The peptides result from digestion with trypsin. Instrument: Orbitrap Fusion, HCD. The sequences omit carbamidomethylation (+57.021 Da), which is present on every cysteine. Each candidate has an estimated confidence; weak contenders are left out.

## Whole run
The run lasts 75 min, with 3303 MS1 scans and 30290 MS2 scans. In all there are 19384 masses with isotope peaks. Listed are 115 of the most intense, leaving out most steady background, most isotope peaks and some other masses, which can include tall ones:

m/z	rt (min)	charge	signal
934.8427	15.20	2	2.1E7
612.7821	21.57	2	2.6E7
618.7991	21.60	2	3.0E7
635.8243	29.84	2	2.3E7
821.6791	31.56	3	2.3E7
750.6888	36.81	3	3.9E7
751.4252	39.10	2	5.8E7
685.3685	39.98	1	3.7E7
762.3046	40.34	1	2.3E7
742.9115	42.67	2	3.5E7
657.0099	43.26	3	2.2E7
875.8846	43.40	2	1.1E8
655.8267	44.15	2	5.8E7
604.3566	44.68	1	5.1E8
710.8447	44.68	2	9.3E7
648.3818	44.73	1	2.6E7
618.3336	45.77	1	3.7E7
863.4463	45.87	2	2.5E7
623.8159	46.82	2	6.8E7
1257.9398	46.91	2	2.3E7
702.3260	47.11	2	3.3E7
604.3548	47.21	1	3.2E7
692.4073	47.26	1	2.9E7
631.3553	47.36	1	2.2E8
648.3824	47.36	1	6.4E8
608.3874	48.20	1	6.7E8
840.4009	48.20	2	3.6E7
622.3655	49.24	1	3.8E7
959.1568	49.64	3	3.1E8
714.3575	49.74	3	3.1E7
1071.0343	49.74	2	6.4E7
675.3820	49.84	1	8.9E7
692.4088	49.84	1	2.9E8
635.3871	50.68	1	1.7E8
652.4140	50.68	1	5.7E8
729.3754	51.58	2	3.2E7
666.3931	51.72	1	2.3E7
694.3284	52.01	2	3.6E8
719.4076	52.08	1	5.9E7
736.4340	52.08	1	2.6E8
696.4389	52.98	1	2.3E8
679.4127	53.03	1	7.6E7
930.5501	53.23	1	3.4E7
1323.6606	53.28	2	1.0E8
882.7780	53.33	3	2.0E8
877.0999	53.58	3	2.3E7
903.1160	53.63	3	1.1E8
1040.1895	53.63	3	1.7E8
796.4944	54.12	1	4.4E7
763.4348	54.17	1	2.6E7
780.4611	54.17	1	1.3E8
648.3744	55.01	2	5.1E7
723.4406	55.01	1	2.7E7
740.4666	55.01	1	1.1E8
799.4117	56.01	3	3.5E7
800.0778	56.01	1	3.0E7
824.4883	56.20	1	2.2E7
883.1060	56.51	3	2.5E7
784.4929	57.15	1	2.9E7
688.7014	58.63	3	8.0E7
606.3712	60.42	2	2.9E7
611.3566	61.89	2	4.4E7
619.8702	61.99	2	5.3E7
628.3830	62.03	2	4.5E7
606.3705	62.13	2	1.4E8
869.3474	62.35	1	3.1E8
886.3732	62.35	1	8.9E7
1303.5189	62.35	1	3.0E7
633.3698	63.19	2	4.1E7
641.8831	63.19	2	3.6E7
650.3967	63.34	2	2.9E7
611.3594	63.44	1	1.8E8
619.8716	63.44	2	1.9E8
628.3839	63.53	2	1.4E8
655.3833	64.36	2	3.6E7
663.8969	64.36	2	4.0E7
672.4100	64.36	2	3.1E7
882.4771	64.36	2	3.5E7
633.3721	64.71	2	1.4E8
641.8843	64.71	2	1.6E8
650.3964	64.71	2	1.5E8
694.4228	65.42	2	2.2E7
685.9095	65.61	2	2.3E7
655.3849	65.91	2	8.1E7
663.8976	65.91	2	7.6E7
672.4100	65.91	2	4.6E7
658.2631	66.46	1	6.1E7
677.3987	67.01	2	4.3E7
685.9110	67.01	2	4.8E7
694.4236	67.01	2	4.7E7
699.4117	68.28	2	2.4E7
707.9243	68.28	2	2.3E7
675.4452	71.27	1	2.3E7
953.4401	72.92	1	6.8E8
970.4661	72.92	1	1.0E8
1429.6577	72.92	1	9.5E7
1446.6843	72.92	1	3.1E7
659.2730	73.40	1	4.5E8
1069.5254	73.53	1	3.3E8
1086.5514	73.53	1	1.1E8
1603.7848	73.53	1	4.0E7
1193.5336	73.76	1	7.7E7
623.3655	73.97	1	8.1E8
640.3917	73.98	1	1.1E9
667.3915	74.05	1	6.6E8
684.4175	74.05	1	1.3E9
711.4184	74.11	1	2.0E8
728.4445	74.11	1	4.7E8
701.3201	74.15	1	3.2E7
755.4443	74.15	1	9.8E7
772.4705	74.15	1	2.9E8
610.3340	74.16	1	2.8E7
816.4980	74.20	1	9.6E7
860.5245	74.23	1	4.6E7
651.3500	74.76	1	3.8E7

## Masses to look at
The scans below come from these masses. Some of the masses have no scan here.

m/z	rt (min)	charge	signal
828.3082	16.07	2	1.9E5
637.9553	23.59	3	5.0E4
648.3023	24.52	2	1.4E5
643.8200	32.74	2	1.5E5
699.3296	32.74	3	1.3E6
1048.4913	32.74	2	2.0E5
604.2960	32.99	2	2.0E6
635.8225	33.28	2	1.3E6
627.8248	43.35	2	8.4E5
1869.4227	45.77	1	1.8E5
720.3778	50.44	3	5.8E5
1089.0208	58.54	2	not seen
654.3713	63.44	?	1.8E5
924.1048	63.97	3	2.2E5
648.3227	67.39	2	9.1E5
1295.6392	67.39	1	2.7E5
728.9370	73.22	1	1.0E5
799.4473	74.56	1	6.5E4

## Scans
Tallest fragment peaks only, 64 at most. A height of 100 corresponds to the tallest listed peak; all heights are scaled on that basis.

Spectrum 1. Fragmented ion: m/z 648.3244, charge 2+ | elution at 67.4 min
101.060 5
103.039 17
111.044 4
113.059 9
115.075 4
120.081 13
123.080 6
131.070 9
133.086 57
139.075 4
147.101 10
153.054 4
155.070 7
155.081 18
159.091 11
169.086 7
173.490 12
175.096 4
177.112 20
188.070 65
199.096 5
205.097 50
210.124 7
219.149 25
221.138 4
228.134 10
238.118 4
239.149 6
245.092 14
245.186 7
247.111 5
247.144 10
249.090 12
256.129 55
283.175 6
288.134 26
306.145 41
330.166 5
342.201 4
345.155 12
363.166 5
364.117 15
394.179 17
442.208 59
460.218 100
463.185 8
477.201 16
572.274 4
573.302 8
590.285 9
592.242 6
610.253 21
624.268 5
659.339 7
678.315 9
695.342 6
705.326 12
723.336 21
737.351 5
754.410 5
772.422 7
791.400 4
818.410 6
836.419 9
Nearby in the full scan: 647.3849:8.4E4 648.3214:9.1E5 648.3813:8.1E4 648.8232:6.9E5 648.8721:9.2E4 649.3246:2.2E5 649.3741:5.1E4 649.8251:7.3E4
Fragment ions: y1 +W (205.097), y2 +T (306.145), y3 +G (363.166), y4 +P (460.218), y5 +L (573.302), b2 +FV (247.144), b3 +M(+15.99) (394.179), b5 +TD (610.253), b6 +L (723.336), b7 +L (836.419), y2-H2O (288.134), y3-H2O (345.155), y4-H2O (442.208), b5-H2O (592.242), b6-CH4SO (659.339), b6-H2O (705.326), b7-CH4SO (772.422), b7-H2O (818.410), a2 (219.149), a6 (695.342), PG internal (155.081), PGT-H2O internal (238.118), VM(+15.99) internal (247.111), M(+15.99)T internal (249.090), PGT internal (256.129), TDL internal (330.166), DLL internal (342.201), M(+15.99)TD internal (364.117), VM(+15.99)TD internal (463.185), M(+15.99)TDL internal (477.201), F immonium (120.081), W immonium (159.091)
Hits:
- FVM(+15.99)TDLLPGTW | 0.99

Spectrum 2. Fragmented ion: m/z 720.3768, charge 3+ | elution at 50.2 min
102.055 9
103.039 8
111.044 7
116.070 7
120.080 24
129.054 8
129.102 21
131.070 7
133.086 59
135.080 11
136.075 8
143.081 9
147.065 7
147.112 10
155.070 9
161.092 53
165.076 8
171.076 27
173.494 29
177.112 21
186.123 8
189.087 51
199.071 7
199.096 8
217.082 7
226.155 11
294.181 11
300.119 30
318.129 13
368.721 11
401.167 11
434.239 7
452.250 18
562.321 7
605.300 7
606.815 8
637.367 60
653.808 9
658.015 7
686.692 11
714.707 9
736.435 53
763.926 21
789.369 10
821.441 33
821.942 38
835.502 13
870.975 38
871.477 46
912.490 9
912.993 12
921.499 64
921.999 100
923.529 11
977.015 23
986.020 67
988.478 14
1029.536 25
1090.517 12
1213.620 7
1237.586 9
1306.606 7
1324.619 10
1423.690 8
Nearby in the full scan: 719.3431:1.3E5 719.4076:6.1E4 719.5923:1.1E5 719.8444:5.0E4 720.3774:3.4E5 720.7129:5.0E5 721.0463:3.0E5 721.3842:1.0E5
Fragment ions: y1 +K (147.112), y2 +F (294.181), y4 +GT (452.250), y6 +GK (637.367), y7 +V (736.435), y7^2 (368.721), y8 +V (835.502), y14^2 (763.926), y15^2 +D (821.441), y16^2 +V (870.975), y17^2 +T (921.499), y18^2 +E (986.020), y19^2 +S (1029.536), y19^3 (686.692), b2 +TS (189.087), b3 +E (318.129), b7 (789.369), b10 +PFG (1090.517), b11 +F (1237.586), b12 +S (1324.619), b13 +V (1423.690), y1-H2O (129.102), y4-H2O (434.239), y17-H2O^2 (912.490), y17-NH3^2 (912.993), y18-H2O^2 (977.015), b2-H2O (171.076), b3-H2O (300.119), b4-H2O (401.167), b12-H2O (1306.606), b12-H2O^2 (653.808), a2 (161.092), GK internal (186.123), SE-H2O internal (199.071), SE internal (217.082), E immonium (102.055), F immonium (120.080), y15^2 iso1 (821.942), y16^2 iso1 (871.477), y17^2 iso1 (921.999)
Hits:
- TSETVDRPFGFSVVGKGTFK | 0.99

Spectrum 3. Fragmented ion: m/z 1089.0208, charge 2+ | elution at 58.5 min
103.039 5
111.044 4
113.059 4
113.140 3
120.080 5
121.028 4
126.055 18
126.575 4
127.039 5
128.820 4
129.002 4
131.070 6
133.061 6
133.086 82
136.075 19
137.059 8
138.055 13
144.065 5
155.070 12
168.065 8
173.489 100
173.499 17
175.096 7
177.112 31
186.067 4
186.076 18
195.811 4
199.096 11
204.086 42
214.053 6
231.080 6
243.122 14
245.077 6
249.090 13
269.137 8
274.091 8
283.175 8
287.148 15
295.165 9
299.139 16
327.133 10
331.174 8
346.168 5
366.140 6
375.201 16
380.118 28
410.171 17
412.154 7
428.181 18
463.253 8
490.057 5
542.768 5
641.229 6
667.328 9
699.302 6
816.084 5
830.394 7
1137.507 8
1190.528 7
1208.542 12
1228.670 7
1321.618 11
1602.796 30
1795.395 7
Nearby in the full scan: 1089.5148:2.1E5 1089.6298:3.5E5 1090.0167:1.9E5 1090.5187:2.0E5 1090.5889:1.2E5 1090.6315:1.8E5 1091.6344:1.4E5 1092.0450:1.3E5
Fragment ions: y2 +YL (295.165), y5 +KDE (667.328), y6 +Y (830.394), y9 +GSY (1137.507), y10 +A (1208.542), y11 +L (1321.618), y14 +PAL (1602.796), b2 +YY (327.133), b3 +T (428.181), y10-H2O (1190.528), b3-H2O (410.171), a2 (299.139), YTM(+15.99) internal (412.154), Y immonium (136.075)
Hits:
- YYTM(+15.99)PALLAGSYYKDEYL | 0.90

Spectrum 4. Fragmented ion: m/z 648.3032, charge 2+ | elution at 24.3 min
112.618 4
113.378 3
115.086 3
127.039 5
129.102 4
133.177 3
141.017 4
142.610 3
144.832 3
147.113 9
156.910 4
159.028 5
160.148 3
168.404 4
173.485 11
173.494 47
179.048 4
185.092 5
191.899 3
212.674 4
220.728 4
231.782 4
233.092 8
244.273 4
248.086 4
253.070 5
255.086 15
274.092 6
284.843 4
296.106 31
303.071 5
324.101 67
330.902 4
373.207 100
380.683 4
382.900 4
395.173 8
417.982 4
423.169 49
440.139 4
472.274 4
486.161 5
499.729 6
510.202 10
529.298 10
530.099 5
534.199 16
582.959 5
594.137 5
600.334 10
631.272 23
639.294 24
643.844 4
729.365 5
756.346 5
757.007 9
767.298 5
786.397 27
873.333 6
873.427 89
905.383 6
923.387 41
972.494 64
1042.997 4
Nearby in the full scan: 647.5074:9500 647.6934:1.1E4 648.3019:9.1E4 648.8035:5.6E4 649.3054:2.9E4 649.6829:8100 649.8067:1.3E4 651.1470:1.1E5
Fragment ions: y1 +K (147.113), y3 +PE (373.207), y4 +V (472.274), y5 +G (529.298), y6 +A (600.334), y7 +E (729.365), y8 +G (786.397), y9 +S (873.427), y10 +V (972.494), b2 +CY (324.101), b3 +V (423.169), b4 +S (510.202), b7 +GEA (767.298), b9 +GV (923.387), y1-H2O (129.102), b9-H2O (905.383), a2 (296.106), a3 (395.173), p-H2O^2 (639.294)
Hits:
- CYVSGEAGVPEK | 0.99

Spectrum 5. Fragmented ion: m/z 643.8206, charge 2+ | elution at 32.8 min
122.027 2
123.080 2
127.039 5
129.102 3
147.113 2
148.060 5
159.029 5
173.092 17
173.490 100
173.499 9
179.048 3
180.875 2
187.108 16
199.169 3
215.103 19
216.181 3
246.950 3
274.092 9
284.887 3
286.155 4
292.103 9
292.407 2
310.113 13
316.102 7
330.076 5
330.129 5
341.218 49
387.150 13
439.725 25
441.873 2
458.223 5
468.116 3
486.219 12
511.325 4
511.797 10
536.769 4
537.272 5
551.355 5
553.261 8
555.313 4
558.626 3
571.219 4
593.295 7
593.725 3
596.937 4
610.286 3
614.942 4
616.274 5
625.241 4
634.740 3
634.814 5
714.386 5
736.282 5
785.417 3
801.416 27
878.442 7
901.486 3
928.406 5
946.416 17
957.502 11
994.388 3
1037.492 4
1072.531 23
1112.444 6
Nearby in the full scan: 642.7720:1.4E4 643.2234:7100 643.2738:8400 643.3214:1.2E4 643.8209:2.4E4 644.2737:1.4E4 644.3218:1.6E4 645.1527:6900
Fragment ions: y1 +K (147.113), y3 +PP (341.218), y5 +PI (551.355), y6 +M(+31.99) (714.386), y7 +S (801.416), y9 +GV (957.502), y10 +D (1072.531), y10^2 (536.769), b2 +DV (215.103), b3 +D (330.129), b4 +G (387.150), b5 +V (486.219), b7 +SM(+31.99) (736.282), b9 +PI (946.416), y1-H2O (129.102), b9-H2O (928.406), a2 (187.108), a5 (458.223), p-H2O^2 (634.814)
Hits:
- DVDGVSM(+31.99)PIPPK | 0.90

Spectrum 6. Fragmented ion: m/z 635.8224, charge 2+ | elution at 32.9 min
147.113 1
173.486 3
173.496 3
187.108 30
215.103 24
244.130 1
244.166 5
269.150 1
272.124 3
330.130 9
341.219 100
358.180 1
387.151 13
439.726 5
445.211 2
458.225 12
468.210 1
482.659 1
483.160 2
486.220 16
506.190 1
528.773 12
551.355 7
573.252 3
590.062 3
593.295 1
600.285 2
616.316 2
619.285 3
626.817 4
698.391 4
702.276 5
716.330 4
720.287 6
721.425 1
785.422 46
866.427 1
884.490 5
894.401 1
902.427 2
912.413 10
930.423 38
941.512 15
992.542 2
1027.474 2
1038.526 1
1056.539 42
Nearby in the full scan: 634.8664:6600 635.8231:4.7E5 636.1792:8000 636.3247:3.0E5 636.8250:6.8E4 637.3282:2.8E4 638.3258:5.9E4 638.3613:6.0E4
Against scan 5, the neutral mass is about 16.00 Da lighter. Recurring here: that scan's b2, b3, b4, b5, y1, y3 and y5. Shifted by that mass: scan 5's b7 to 720.287, b9 to 930.423, y6 to 698.391, y7 to 785.422, y9 to 941.512.
Fragment ions: y1 +K (147.113), y2 +P (244.166), y3 +P (341.219), y5 +PI (551.355), y6 +M(+15.99) (698.391), y7 +S (785.422), y8 +V (884.490), y9 +G (941.512), y10 +D (1056.539), y10^2 (528.773), b2 +DV (215.103), b3 +D (330.130), b4 +G (387.151), b5 +V (486.220), b6 +S (573.252), b7 +M(+15.99) (720.287), b9 +PI (930.423), b10 +P (1027.474), y7-CH4SO (721.425), y10-CH4SO (992.542), y10-H2O (1038.526), b5-H2O (468.210), b7-H2O (702.276), b9-CH4SO (866.427), b9-H2O (912.413), a2 (187.108), a5 (458.225), a9 (902.427), p-H2O^2 (626.817), GVS internal (244.130), VDG internal (272.124), M(+15.99)PI internal (358.180), SM(+15.99)PI internal (445.211)
Hits:
- DVDGVSM(+15.99)PIPPK | 0.99

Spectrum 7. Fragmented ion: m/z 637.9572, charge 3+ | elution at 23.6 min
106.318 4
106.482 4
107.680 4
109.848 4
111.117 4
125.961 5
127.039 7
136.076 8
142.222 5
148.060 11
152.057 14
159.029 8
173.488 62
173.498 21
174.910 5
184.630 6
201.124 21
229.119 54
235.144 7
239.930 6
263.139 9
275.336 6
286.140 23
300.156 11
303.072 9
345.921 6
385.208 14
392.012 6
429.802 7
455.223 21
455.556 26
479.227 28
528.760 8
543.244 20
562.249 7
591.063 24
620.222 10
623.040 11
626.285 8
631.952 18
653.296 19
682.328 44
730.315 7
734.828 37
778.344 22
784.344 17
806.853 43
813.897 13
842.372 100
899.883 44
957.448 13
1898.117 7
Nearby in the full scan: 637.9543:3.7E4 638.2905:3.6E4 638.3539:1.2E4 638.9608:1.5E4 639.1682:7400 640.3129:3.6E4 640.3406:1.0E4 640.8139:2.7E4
Fragment ions: y13^2 (653.296), y14^2 +Y (734.828), y15^2 +S (778.344), y16^2 +G (806.853), y17^2 +A (842.372), y18^2 +D (899.883), b2 +ID (229.119), b3 +A (300.156), a2 (201.124), p-H2O^3 (631.952), Y immonium (136.076)
Hits:
- IDAGSYTGSSGGYNSPHNK | 0.90

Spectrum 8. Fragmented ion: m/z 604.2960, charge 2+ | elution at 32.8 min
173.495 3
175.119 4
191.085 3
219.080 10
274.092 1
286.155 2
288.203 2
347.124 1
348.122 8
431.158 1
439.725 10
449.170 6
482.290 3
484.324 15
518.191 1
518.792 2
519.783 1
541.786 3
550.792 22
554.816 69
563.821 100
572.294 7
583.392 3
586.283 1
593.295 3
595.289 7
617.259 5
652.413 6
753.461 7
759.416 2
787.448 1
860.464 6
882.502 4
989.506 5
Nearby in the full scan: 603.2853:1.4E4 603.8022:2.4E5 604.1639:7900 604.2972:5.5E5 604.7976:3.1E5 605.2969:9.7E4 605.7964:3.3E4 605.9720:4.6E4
Fragment ions: nothing assigned
Hits: not identified

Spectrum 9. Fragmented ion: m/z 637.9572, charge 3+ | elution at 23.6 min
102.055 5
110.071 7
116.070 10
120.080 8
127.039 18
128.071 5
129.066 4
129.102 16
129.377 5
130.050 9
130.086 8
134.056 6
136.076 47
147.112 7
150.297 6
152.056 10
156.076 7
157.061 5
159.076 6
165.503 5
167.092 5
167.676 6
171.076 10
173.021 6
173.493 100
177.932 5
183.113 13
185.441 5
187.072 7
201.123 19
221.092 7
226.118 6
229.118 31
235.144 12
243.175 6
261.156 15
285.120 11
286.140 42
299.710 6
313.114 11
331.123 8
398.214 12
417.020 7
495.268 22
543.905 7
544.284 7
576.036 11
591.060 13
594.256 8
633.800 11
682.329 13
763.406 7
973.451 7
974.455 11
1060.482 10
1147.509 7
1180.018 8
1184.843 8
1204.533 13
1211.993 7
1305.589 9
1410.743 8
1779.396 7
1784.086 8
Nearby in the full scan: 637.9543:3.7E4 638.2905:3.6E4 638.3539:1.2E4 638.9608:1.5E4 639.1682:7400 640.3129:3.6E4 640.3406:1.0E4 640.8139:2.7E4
Fragment ions: y1 +K (147.112), y2 +N (261.156), y3 +H (398.214), y4 +P (495.268), y9 (973.451), y10 +S (1060.482), y11 +S (1147.509), y12 +G (1204.533), y13 +T (1305.589), b2 +ID (229.118), y1-H2O (129.102), y1-NH3 (130.086), y12-NH3^2 (594.256), a2 (201.123), DAGS internal (331.123), H immonium (110.071), Y immonium (136.076)
Hits:
- IDAGSYTGSSGGYNSPHNK | 0.99

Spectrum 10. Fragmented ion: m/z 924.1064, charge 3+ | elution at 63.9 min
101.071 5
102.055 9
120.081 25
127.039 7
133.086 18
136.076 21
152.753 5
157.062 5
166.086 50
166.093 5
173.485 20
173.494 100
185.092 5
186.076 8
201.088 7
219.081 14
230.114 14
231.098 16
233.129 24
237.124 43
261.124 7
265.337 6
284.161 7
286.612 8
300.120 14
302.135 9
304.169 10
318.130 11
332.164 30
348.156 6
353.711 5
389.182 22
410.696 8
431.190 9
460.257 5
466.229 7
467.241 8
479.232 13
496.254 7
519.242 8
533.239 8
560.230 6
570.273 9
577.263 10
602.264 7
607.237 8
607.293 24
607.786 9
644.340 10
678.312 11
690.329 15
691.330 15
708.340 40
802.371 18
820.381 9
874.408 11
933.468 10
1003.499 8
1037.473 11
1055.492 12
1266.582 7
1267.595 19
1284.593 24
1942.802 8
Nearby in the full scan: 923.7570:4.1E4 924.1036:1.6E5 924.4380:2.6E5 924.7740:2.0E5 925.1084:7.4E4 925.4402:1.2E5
Fragment ions: y1 +F (166.086), y2 +A (237.124), b2 +M(+15.99)A (219.081), b3 +L (332.164), b4 +F (479.232), b5 +Q (607.293), b6 +T (708.340), b9 +PSY (1055.492), b11 +TQ (1284.593), y3-H2O (348.156), b6-CH4SO (644.340), b6-H2O (690.329), b8-H2O (874.408), b9-H2O (1037.473), b11-H2O (1266.582), a3 (304.169), STE-H2O internal (300.120), TEA internal (302.135), STE internal (318.130), QPY internal (389.182), ALFQ internal (460.257), PYQGS internal (533.239), PSYTQ internal (577.263), Q immonium (101.071), E immonium (102.055), F immonium (120.081), Y immonium (136.076)
Hits:
- M(+15.99)ALFQTPSYTQPYQGSSVTLSTEAF | 0.90

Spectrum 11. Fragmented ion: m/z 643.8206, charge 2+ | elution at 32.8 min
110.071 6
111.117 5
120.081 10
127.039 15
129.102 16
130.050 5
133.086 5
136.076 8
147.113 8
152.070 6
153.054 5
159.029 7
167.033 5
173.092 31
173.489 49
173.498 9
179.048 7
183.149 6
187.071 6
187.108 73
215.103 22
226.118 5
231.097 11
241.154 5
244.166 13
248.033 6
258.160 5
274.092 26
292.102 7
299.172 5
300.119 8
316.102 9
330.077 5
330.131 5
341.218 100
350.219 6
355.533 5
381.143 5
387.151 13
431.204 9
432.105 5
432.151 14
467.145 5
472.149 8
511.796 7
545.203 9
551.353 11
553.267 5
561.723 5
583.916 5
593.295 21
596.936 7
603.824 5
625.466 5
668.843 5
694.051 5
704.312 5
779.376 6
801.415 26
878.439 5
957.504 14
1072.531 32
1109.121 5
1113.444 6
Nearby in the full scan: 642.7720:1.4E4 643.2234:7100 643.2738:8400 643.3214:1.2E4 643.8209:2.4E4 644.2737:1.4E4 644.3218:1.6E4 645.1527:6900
Same precursor as scan 5 and at about the same time. The peaks in common include that scan's b3, b4, y1, y3, y5, y7, y9 and y10.
Fragment ions: y1 +K (147.113), y2 +P (244.166), y3 +P (341.218), y5 +PI (551.353), y7 +SM(+31.99) (801.415), y9 +GV (957.504), y10 +D (1072.531), b2 +DV (215.103), b3 +D (330.131), b4 +G (387.151), y1-H2O (129.102), a2 (187.108)
Hits:
- DVDGVSM(+31.99)PIPPK | 0.90

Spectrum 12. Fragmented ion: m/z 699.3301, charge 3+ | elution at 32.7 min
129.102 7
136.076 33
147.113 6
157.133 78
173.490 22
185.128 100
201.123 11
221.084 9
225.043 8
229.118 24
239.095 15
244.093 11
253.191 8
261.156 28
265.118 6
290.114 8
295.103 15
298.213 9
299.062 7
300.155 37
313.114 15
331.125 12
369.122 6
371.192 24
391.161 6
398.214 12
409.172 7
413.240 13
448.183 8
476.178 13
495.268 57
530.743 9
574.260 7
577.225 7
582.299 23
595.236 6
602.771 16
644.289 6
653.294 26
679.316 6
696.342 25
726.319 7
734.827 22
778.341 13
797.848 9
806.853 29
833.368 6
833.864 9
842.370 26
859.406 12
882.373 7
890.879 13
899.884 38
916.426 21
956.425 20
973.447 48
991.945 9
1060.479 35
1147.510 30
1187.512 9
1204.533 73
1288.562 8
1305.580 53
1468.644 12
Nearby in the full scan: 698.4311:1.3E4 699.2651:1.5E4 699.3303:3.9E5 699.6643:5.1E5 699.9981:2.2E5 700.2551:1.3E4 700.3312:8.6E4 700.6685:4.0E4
Compared with scan 7, the neutral mass is about 184.12 Da heavier. Recurring here: scan 7's y13^2, y14^2, y15^2, y16^2, y17^2 and y18^2. Shifted by that mass: scan 7's b2 to 413.240 (b4 here).
Fragment ions: y1 +K (147.113), y2 +N (261.156), y3 +H (398.214), y4 +P (495.268), y5 +S (582.299), y6 +N (696.342), y7 +Y (859.406), y8 +G (916.426), y9 +G (973.447), y10 +S (1060.479), y10^2 (530.743), y11 +S (1147.510), y11^2 (574.260), y12 +G (1204.533), y12^2 (602.771), y13 +T (1305.580), y13^2 (653.294), y14 +Y (1468.644), y14^2 (734.827), y15^2 +S (778.341), y16^2 +G (806.853), y17^2 +A (842.370), y18^2 +D (899.884), y19^2 +I (956.425), y20^2 +A (991.945), b2 +LA (185.128), b3 +I (298.213), b4 +D (413.240), y1-H2O (129.102), y6-NH3 (679.316), y12-NH3 (1187.512), y13-NH3 (1288.562), y13-H2O^2 (644.289), y14-NH3^2 (726.319), y16-H2O^2 (797.848), y17-H2O^2 (833.368), y17-NH3^2 (833.864), y18-H2O^2 (890.879), a2 (157.133), ID-CO internal (201.123), ID internal (229.118), DAG internal (244.093), YT internal (265.118), AID internal (300.155), DAGS internal (331.125), AIDA internal (371.192), GSYT internal (409.172), Y immonium (136.076)
Hits:
- LAIDAGSYTGSSGGYNSPHNK | 0.99

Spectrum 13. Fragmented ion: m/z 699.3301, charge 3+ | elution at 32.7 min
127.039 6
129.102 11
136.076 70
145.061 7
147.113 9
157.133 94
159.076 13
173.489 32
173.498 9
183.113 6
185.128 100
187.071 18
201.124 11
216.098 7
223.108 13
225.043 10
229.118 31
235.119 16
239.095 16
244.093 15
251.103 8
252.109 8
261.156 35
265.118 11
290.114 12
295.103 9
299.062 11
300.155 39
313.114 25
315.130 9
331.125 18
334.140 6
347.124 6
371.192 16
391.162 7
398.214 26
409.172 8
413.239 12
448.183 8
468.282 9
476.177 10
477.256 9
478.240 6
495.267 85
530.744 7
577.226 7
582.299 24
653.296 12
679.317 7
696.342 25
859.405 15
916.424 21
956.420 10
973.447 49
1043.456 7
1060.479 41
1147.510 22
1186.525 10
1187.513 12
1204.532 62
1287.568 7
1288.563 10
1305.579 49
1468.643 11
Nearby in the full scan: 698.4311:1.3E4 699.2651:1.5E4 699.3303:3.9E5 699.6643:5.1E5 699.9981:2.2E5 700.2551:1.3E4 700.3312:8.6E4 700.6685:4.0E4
Same precursor as scan 12 and at about the same time. The peaks in common include scan 12's y10, y10^2, y11, y12, y13, y13^2, y14 and y19^2.
Fragment ions: y1 +K (147.113), y2 +N (261.156), y3 +H (398.214), y4 +P (495.267), y5 +S (582.299), y6 +N (696.342), y7 +Y (859.405), y8 +G (916.424), y9 +G (973.447), y10 +S (1060.479), y10^2 (530.744), y11 +S (1147.510), y12 +G (1204.532), y13 +T (1305.579), y13^2 (653.296), y14 +Y (1468.643), y19^2 (956.420), b2 +LA (185.128), b4 +ID (413.239), y1-H2O (129.102), y4-H2O (477.256), y4-NH3 (478.240), y6-NH3 (679.317), y10-NH3 (1043.456), y12-H2O (1186.525), y12-NH3 (1187.513), y13-H2O (1287.568), y13-NH3 (1288.563), a2 (157.133), GS internal (145.061), TG internal (159.076), DA internal (187.071), ID-CO internal (201.124), AGS internal (216.098), SY-CO internal (223.108), ID internal (229.118), PH internal (235.119), DAG internal (244.093), SY internal (251.103), HN internal (252.109), YT internal (265.118), AID internal (300.155), DAGS internal (331.125), AIDA internal (371.192), GSYT internal (409.172), Y immonium (136.076)
Hits:
- LAIDAGSYTGSSGGYNSPHNK | 0.99

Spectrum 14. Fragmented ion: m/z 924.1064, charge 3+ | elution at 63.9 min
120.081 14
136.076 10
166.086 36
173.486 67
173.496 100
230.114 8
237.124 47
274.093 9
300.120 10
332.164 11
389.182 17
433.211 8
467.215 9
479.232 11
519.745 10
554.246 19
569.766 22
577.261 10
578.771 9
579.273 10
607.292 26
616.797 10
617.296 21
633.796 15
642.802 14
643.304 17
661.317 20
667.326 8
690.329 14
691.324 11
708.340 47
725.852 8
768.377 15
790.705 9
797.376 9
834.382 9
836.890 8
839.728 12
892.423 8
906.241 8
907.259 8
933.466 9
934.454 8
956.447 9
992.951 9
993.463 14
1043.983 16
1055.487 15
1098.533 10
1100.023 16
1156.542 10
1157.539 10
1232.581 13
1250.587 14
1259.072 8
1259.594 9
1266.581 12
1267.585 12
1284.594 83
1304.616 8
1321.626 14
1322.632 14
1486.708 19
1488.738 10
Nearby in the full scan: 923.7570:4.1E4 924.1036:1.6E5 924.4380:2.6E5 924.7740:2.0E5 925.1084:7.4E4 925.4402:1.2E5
Same precursor as scan 10 and at about the same time. The peaks in common include that scan's b3, b4, b5, b6, b9, b11, y1 and y2.
Fragment ions: y1 +F (166.086), y2 +A (237.124), y4 +TE (467.215), y5 +S (554.246), y6 +L (667.326), y7 +T (768.377), y11 (1098.533), y14 +PYQ (1486.708), b3 +M(+15.99)AL (332.164), b4 +F (479.232), b5 +Q (607.292), b6 +T (708.340), b8 +PS (892.423), b9 +Y (1055.487), b10 +T (1156.542), b11 +Q (1284.594), b6-H2O (690.329), b11-H2O (1266.581), QT internal (230.114), QPY internal (389.182), PSYTQ internal (577.261), F immonium (120.081), Y immonium (136.076), b10 iso1 (1157.539), b11-H2O iso1 (1267.585)
Hits:
- M(+15.99)ALFQTPSYTQPYQGSSVTLSTEAF | 0.99

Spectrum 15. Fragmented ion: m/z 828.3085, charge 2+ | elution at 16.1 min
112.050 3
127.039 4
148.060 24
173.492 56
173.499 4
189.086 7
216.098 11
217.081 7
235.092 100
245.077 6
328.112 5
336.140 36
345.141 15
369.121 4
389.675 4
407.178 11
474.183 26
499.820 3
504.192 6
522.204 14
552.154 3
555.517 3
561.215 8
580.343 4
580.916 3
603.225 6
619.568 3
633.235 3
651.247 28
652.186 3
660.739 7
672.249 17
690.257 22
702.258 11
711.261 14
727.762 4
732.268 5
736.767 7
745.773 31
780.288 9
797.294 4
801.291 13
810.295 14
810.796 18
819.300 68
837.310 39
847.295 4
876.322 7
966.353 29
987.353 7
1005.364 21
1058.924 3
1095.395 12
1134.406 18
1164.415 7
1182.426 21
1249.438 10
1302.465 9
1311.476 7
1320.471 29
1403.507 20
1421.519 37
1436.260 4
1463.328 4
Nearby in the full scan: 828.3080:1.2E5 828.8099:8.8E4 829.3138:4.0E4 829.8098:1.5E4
Fragment ions: y1 +E (148.060), y2 +S (235.092), y3 +T (336.140), y4 +A (407.178), y5 +D (522.204), y6 +E (651.247), y7 +E (780.288), y8 +G (837.310), y9 +E (966.353), y10 +E (1095.395), y11 +S (1182.426), y12 +E (1311.476), b2 +SQ (216.098), b3 +E (345.141), b4 +E (474.183), b5 +S (561.215), b6 +E (690.257), b7 +E (819.300), b8 +G (876.322), b9 +E (1005.364), b10 +E (1134.406), b11 +D (1249.438), b12 +A (1320.471), b13 +T (1421.519), y2-H2O (217.081), y5-H2O (504.192), y6-H2O (633.235), y11-H2O (1164.415), b3-NH3 (328.112), b6-H2O (672.249), b7-H2O (801.291), b9-H2O (987.353), b12-H2O (1302.465), b13-H2O (1403.507), TS internal (189.086), ED internal (245.077)
Hits:
- SQEESEEGEEDATSE | 0.99

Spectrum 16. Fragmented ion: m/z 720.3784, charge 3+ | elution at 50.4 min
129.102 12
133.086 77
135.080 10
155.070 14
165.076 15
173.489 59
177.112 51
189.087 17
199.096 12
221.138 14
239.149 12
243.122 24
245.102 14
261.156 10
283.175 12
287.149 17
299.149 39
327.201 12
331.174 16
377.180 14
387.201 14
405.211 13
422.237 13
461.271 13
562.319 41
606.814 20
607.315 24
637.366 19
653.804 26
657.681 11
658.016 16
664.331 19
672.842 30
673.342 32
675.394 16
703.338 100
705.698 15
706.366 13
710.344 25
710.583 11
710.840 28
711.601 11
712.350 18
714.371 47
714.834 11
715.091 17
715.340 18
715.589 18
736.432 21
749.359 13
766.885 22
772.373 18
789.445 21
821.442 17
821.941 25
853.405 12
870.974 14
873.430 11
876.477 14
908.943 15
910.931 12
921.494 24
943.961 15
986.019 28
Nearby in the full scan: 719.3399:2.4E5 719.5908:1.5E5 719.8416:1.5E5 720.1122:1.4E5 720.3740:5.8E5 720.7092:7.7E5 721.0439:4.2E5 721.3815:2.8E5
Same precursor as scan 2 and at about the same time. Recurring here: scan 2's b2, y6, y7, y15^2, y16^2, y17^2 and y18^2.
Fragment ions: y6 (637.366), y7 +V (736.432), y15^2 (821.442), y16^2 +V (870.974), y17^2 +T (921.494), y18^2 +E (986.019), y18^3 (657.681), b2 +TS (189.087), b13^2 (712.350), y1-H2O (129.102), b12-H2O^2 (653.804), b13-H2O^2 (703.338), p-H2O^3 (714.371), y18^3 iso1 (658.016), y15^2 iso1 (821.941)
Hits:
- TSETVDRPFGFSVVGKGTFK | 0.90
Probably co-isolated: TKNGDSGM(+15.99)LVNTALLPDAANSNITSIGGK [z=4] - y3 (261.156), y5 (461.271), y6 (562.319), y8 (789.445), y9 (876.477)

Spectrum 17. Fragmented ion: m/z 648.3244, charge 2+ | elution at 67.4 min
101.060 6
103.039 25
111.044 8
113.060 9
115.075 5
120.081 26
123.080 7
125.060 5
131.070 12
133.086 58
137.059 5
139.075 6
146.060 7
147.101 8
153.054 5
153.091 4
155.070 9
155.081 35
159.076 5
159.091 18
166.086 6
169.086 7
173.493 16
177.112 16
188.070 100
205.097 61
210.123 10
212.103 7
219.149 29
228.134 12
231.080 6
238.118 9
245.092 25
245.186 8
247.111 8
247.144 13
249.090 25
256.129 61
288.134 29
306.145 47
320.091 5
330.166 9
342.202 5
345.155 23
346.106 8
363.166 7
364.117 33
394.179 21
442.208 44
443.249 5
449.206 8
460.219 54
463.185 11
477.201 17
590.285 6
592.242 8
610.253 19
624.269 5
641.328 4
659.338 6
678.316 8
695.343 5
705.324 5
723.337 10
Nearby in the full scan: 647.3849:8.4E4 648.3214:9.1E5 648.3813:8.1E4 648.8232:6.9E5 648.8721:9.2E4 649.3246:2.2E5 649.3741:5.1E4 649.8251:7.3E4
The same precursor as scan 1 and at about the same time. Shared peaks include that scan's b2, b3, b5, b6, y1, y2, y3 and y4.
Fragment ions: y1 +W (205.097), y2 +T (306.145), y3 +G (363.166), y4 +P (460.219), b2 +FV (247.144), b3 +M(+15.99) (394.179), b5 +TD (610.253), b6 +L (723.337), y2-H2O (288.134), y3-H2O (345.155), y4-H2O (442.208), b5-H2O (592.242), b6-CH4SO (659.338), b6-H2O (705.324), a2 (219.149), a6 (695.343), PGT-H2O internal (238.118), PGT internal (256.129), TDL internal (330.166), DLL internal (342.202), M(+15.99)TD-H2O internal (346.106), M(+15.99)TD internal (364.117), TDLL internal (443.249), VM(+15.99)TD internal (463.185), M(+15.99)TDL internal (477.201), F immonium (120.081), W immonium (159.091)
Hits:
- FVM(+15.99)TDLLPGTW | 0.99

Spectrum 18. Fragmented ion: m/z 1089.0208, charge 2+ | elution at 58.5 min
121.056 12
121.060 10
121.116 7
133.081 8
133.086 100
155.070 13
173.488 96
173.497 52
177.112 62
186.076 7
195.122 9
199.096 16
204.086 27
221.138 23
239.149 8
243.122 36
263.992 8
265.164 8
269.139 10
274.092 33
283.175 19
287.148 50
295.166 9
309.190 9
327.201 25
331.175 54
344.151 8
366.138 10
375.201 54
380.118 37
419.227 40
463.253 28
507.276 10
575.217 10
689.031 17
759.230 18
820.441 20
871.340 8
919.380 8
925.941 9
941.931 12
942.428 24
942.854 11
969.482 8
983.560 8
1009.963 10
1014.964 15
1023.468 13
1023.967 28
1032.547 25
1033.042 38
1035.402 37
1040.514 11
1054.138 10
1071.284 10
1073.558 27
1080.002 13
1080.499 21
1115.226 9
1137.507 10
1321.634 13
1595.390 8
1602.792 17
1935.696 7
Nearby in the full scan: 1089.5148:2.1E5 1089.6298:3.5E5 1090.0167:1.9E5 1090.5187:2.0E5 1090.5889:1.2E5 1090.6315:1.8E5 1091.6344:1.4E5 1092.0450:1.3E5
The same precursor as scan 3 and at about the same time. Recurring here: scan 3's y2, y9, y11 and y14.
Fragment ions: y2 +YL (295.166), y8 (1080.499), y9 +G (1137.507), y11 +LA (1321.634), y14 +PAL (1602.792), y16^2 +TM(+15.99) (925.941), b4 (575.217), b8 (969.482), b9 +A (1040.514), b16^2 (941.931), b17^2 +Y (1023.468), b17-NH3^2 (1014.964), p-H2O^2 (1080.002), b16^2 iso1 (942.428), b17^2 iso1 (1023.967)
Hits:
- YYTM(+15.99)PALLAGSYYKDEYL | 0.70
- none of these | 0.30

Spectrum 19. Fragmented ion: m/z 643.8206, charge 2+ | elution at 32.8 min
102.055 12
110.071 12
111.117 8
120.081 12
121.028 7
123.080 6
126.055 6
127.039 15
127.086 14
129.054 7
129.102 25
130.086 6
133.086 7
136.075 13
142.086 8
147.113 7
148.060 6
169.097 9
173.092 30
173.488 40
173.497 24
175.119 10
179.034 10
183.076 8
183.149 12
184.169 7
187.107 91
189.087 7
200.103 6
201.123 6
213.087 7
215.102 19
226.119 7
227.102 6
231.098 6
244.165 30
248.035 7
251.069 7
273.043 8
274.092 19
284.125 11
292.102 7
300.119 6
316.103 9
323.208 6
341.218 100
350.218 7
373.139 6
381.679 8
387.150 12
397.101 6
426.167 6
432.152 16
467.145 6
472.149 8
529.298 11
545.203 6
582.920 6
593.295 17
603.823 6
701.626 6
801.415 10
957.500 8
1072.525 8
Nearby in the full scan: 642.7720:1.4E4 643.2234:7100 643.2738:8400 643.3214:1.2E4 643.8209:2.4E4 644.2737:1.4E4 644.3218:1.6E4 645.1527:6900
Against scan 6, this peptide measures about 16.00 Da heavier. Recurring here: scan 6's b2, b4, y1, y2 and y3. Shifted by that mass: scan 6's y7 to 801.415, y9 to 957.500, y10 to 1072.525.
Fragment ions: y1 +K (147.113), y2 +P (244.165), y3 +P (341.218), y7 (801.415), y9 +GV (957.500), y10 +D (1072.525), b2 +DV (215.102), b4 +DG (387.150), y1-H2O (129.102), y1-NH3 (130.086), y3-H2O (323.208), a2 (187.107)
Hits:
- DVDGVSM(+15.99)P(+15.99)IPPK | 0.70
- none of these | 0.30

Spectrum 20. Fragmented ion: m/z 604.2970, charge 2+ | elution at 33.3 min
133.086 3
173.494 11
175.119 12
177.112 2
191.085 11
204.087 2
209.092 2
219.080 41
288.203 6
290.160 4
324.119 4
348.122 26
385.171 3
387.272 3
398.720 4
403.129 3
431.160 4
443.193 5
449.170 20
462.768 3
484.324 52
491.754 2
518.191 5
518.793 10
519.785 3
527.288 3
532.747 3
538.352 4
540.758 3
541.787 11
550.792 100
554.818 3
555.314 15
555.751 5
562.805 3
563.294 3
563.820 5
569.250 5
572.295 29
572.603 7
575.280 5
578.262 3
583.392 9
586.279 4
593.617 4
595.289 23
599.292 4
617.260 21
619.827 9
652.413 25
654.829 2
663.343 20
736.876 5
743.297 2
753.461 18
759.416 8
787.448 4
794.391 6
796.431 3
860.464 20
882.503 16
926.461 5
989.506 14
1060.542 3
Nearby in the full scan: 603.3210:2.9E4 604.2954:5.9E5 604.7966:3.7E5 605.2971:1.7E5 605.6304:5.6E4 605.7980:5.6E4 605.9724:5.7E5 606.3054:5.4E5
Fragment ions: nothing assigned
Hits: unidentified

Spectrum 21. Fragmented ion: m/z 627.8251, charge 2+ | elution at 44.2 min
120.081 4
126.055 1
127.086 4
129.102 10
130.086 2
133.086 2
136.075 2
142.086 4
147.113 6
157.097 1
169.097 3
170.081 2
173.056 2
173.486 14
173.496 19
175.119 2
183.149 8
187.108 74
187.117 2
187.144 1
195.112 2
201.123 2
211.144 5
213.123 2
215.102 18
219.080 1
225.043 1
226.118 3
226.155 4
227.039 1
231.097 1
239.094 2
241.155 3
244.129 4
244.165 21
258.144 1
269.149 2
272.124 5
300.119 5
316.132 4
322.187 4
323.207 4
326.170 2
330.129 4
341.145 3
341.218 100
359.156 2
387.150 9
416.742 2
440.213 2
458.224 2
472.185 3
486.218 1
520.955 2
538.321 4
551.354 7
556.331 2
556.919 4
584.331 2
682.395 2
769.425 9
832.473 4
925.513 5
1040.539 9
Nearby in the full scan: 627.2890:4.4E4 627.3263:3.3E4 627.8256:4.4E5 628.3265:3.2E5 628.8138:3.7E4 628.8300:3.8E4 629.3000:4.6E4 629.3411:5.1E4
Against scan 6, this peptide measures about 15.99 Da lighter. Shared peaks include that scan's b2, b3, b4, b5, y1, y2, y3 and y5. Moved by the same mass: scan 6's y6 to 682.395, y7 to 769.425, y9 to 925.513, y10 to 1040.539.
Fragment ions: y1 +K (147.113), y2 +P (244.165), y3 +P (341.218), y5 +PI (551.354), y6 +M (682.395), y7 +S (769.425), y9 +GV (925.513), y10 +D (1040.539), b2 +DV (215.102), b3 +D (330.129), b4 +G (387.150), b5 +V (486.218), y1-H2O (129.102), y1-NH3 (130.086), y2-H2O (226.155), y3-H2O (323.207), a2 (187.108), a4 (359.156), a5 (458.224), GV internal (157.097), DG internal (173.056), PI-CO internal (183.149), PP internal (195.112), PI internal (211.144), SM internal (219.080), GVS-H2O internal (226.118), GVS internal (244.129), VDG internal (272.124), SMP internal (316.132)
Hits:
- DVDGVSMPIPPK | 0.99

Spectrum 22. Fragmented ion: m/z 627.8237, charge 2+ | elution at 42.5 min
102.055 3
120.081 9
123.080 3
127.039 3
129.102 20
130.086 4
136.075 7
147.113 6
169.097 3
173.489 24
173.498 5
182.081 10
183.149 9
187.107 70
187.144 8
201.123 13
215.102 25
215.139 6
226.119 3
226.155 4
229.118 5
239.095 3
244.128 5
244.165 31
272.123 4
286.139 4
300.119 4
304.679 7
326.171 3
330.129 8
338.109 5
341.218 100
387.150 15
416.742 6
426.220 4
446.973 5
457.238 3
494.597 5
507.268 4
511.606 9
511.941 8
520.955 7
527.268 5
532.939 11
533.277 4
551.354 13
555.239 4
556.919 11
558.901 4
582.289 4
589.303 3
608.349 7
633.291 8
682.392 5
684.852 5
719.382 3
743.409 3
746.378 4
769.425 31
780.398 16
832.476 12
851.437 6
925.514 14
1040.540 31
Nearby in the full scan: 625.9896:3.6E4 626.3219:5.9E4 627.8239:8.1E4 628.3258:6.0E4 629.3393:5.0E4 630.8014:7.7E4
The same precursor as scan 21, but 2 min earlier. Shared peaks include that scan's y1, y2, y3, y5, y6, y7, y9 and y10.
Fragment ions: y1 +K (147.113), y2 +P (244.165), y3 +P (341.218), y5 +PI (551.354), y6 +M (682.392), y7 +S (769.425), y9 +GV (925.514), y10 +D (1040.540), b2 +DV (215.102), b3 +D (330.129), b4 +G (387.150), y1-H2O (129.102), y1-NH3 (130.086), y2-H2O (226.155), b6-H2O (555.239), a2 (187.107), GVS-H2O internal (226.119), GVS internal (244.128), VDG internal (272.123)
Hits:
- DVDGVSMPIPPK | 0.99

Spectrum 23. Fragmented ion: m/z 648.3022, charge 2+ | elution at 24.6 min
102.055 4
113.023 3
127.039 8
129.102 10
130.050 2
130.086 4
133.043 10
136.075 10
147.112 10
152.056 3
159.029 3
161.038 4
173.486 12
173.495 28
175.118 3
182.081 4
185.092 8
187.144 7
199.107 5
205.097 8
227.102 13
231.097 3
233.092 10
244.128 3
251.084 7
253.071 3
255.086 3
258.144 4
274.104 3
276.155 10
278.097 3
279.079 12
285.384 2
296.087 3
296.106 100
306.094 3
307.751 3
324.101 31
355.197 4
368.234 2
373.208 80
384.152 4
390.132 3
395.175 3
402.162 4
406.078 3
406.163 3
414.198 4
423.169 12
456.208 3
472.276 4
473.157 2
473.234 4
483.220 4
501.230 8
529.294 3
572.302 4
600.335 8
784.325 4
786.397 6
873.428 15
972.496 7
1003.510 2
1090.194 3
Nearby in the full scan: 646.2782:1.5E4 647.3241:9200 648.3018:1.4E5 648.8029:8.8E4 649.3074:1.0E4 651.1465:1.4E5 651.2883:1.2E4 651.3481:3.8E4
Same precursor as scan 4 and at about the same time. Shared peaks include scan 4's y1, y3, y4, y5, y6, y8, y9 and y10.
Fragment ions: y1 +K (147.112), y2 +E (276.155), y3 +P (373.208), y4 +V (472.276), y5 +G (529.294), y6 +A (600.335), y8 +GE (786.397), y9 +S (873.428), y10 +V (972.496), b2 +CY (324.101), b3 +V (423.169), y1-H2O (129.102), y1-NH3 (130.086), y2-H2O (258.144), y3-H2O (355.197), a1 (133.043), a2 (296.106), a3 (395.175), PE-CO internal (199.107), PE internal (227.102), VSG internal (244.128), SGE internal (274.104), E immonium (102.055), Y immonium (136.075)
Hits:
- CYVSGEAGVPEK | 0.99

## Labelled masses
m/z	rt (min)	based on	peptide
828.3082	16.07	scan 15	SQEESEEGEEDATSE
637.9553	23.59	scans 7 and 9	IDAGSYTGSSGGYNSPHNK
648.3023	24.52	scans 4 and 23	CYVSGEAGVPEK
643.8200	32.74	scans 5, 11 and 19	DVDGVSM(+31.99)PIPPK
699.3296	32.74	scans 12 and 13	LAIDAGSYTGSSGGYNSPHNK
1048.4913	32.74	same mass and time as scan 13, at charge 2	LAIDAGSYTGSSGGYNSPHNK
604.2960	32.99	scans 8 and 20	unlabelled
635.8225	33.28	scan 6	DVDGVSM(+15.99)PIPPK
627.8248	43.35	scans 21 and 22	DVDGVSMPIPPK
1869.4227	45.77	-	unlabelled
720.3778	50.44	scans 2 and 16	TSETVDRPFGFSVVGKGTFK
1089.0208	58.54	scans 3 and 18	YYTM(+15.99)PALLAGSYYKDEYL
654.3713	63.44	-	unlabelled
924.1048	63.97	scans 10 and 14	M(+15.99)ALFQTPSYTQPYQGSSVTLSTEAF
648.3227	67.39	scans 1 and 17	FVM(+15.99)TDLLPGTW
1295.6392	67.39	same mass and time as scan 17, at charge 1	FVM(+15.99)TDLLPGTW
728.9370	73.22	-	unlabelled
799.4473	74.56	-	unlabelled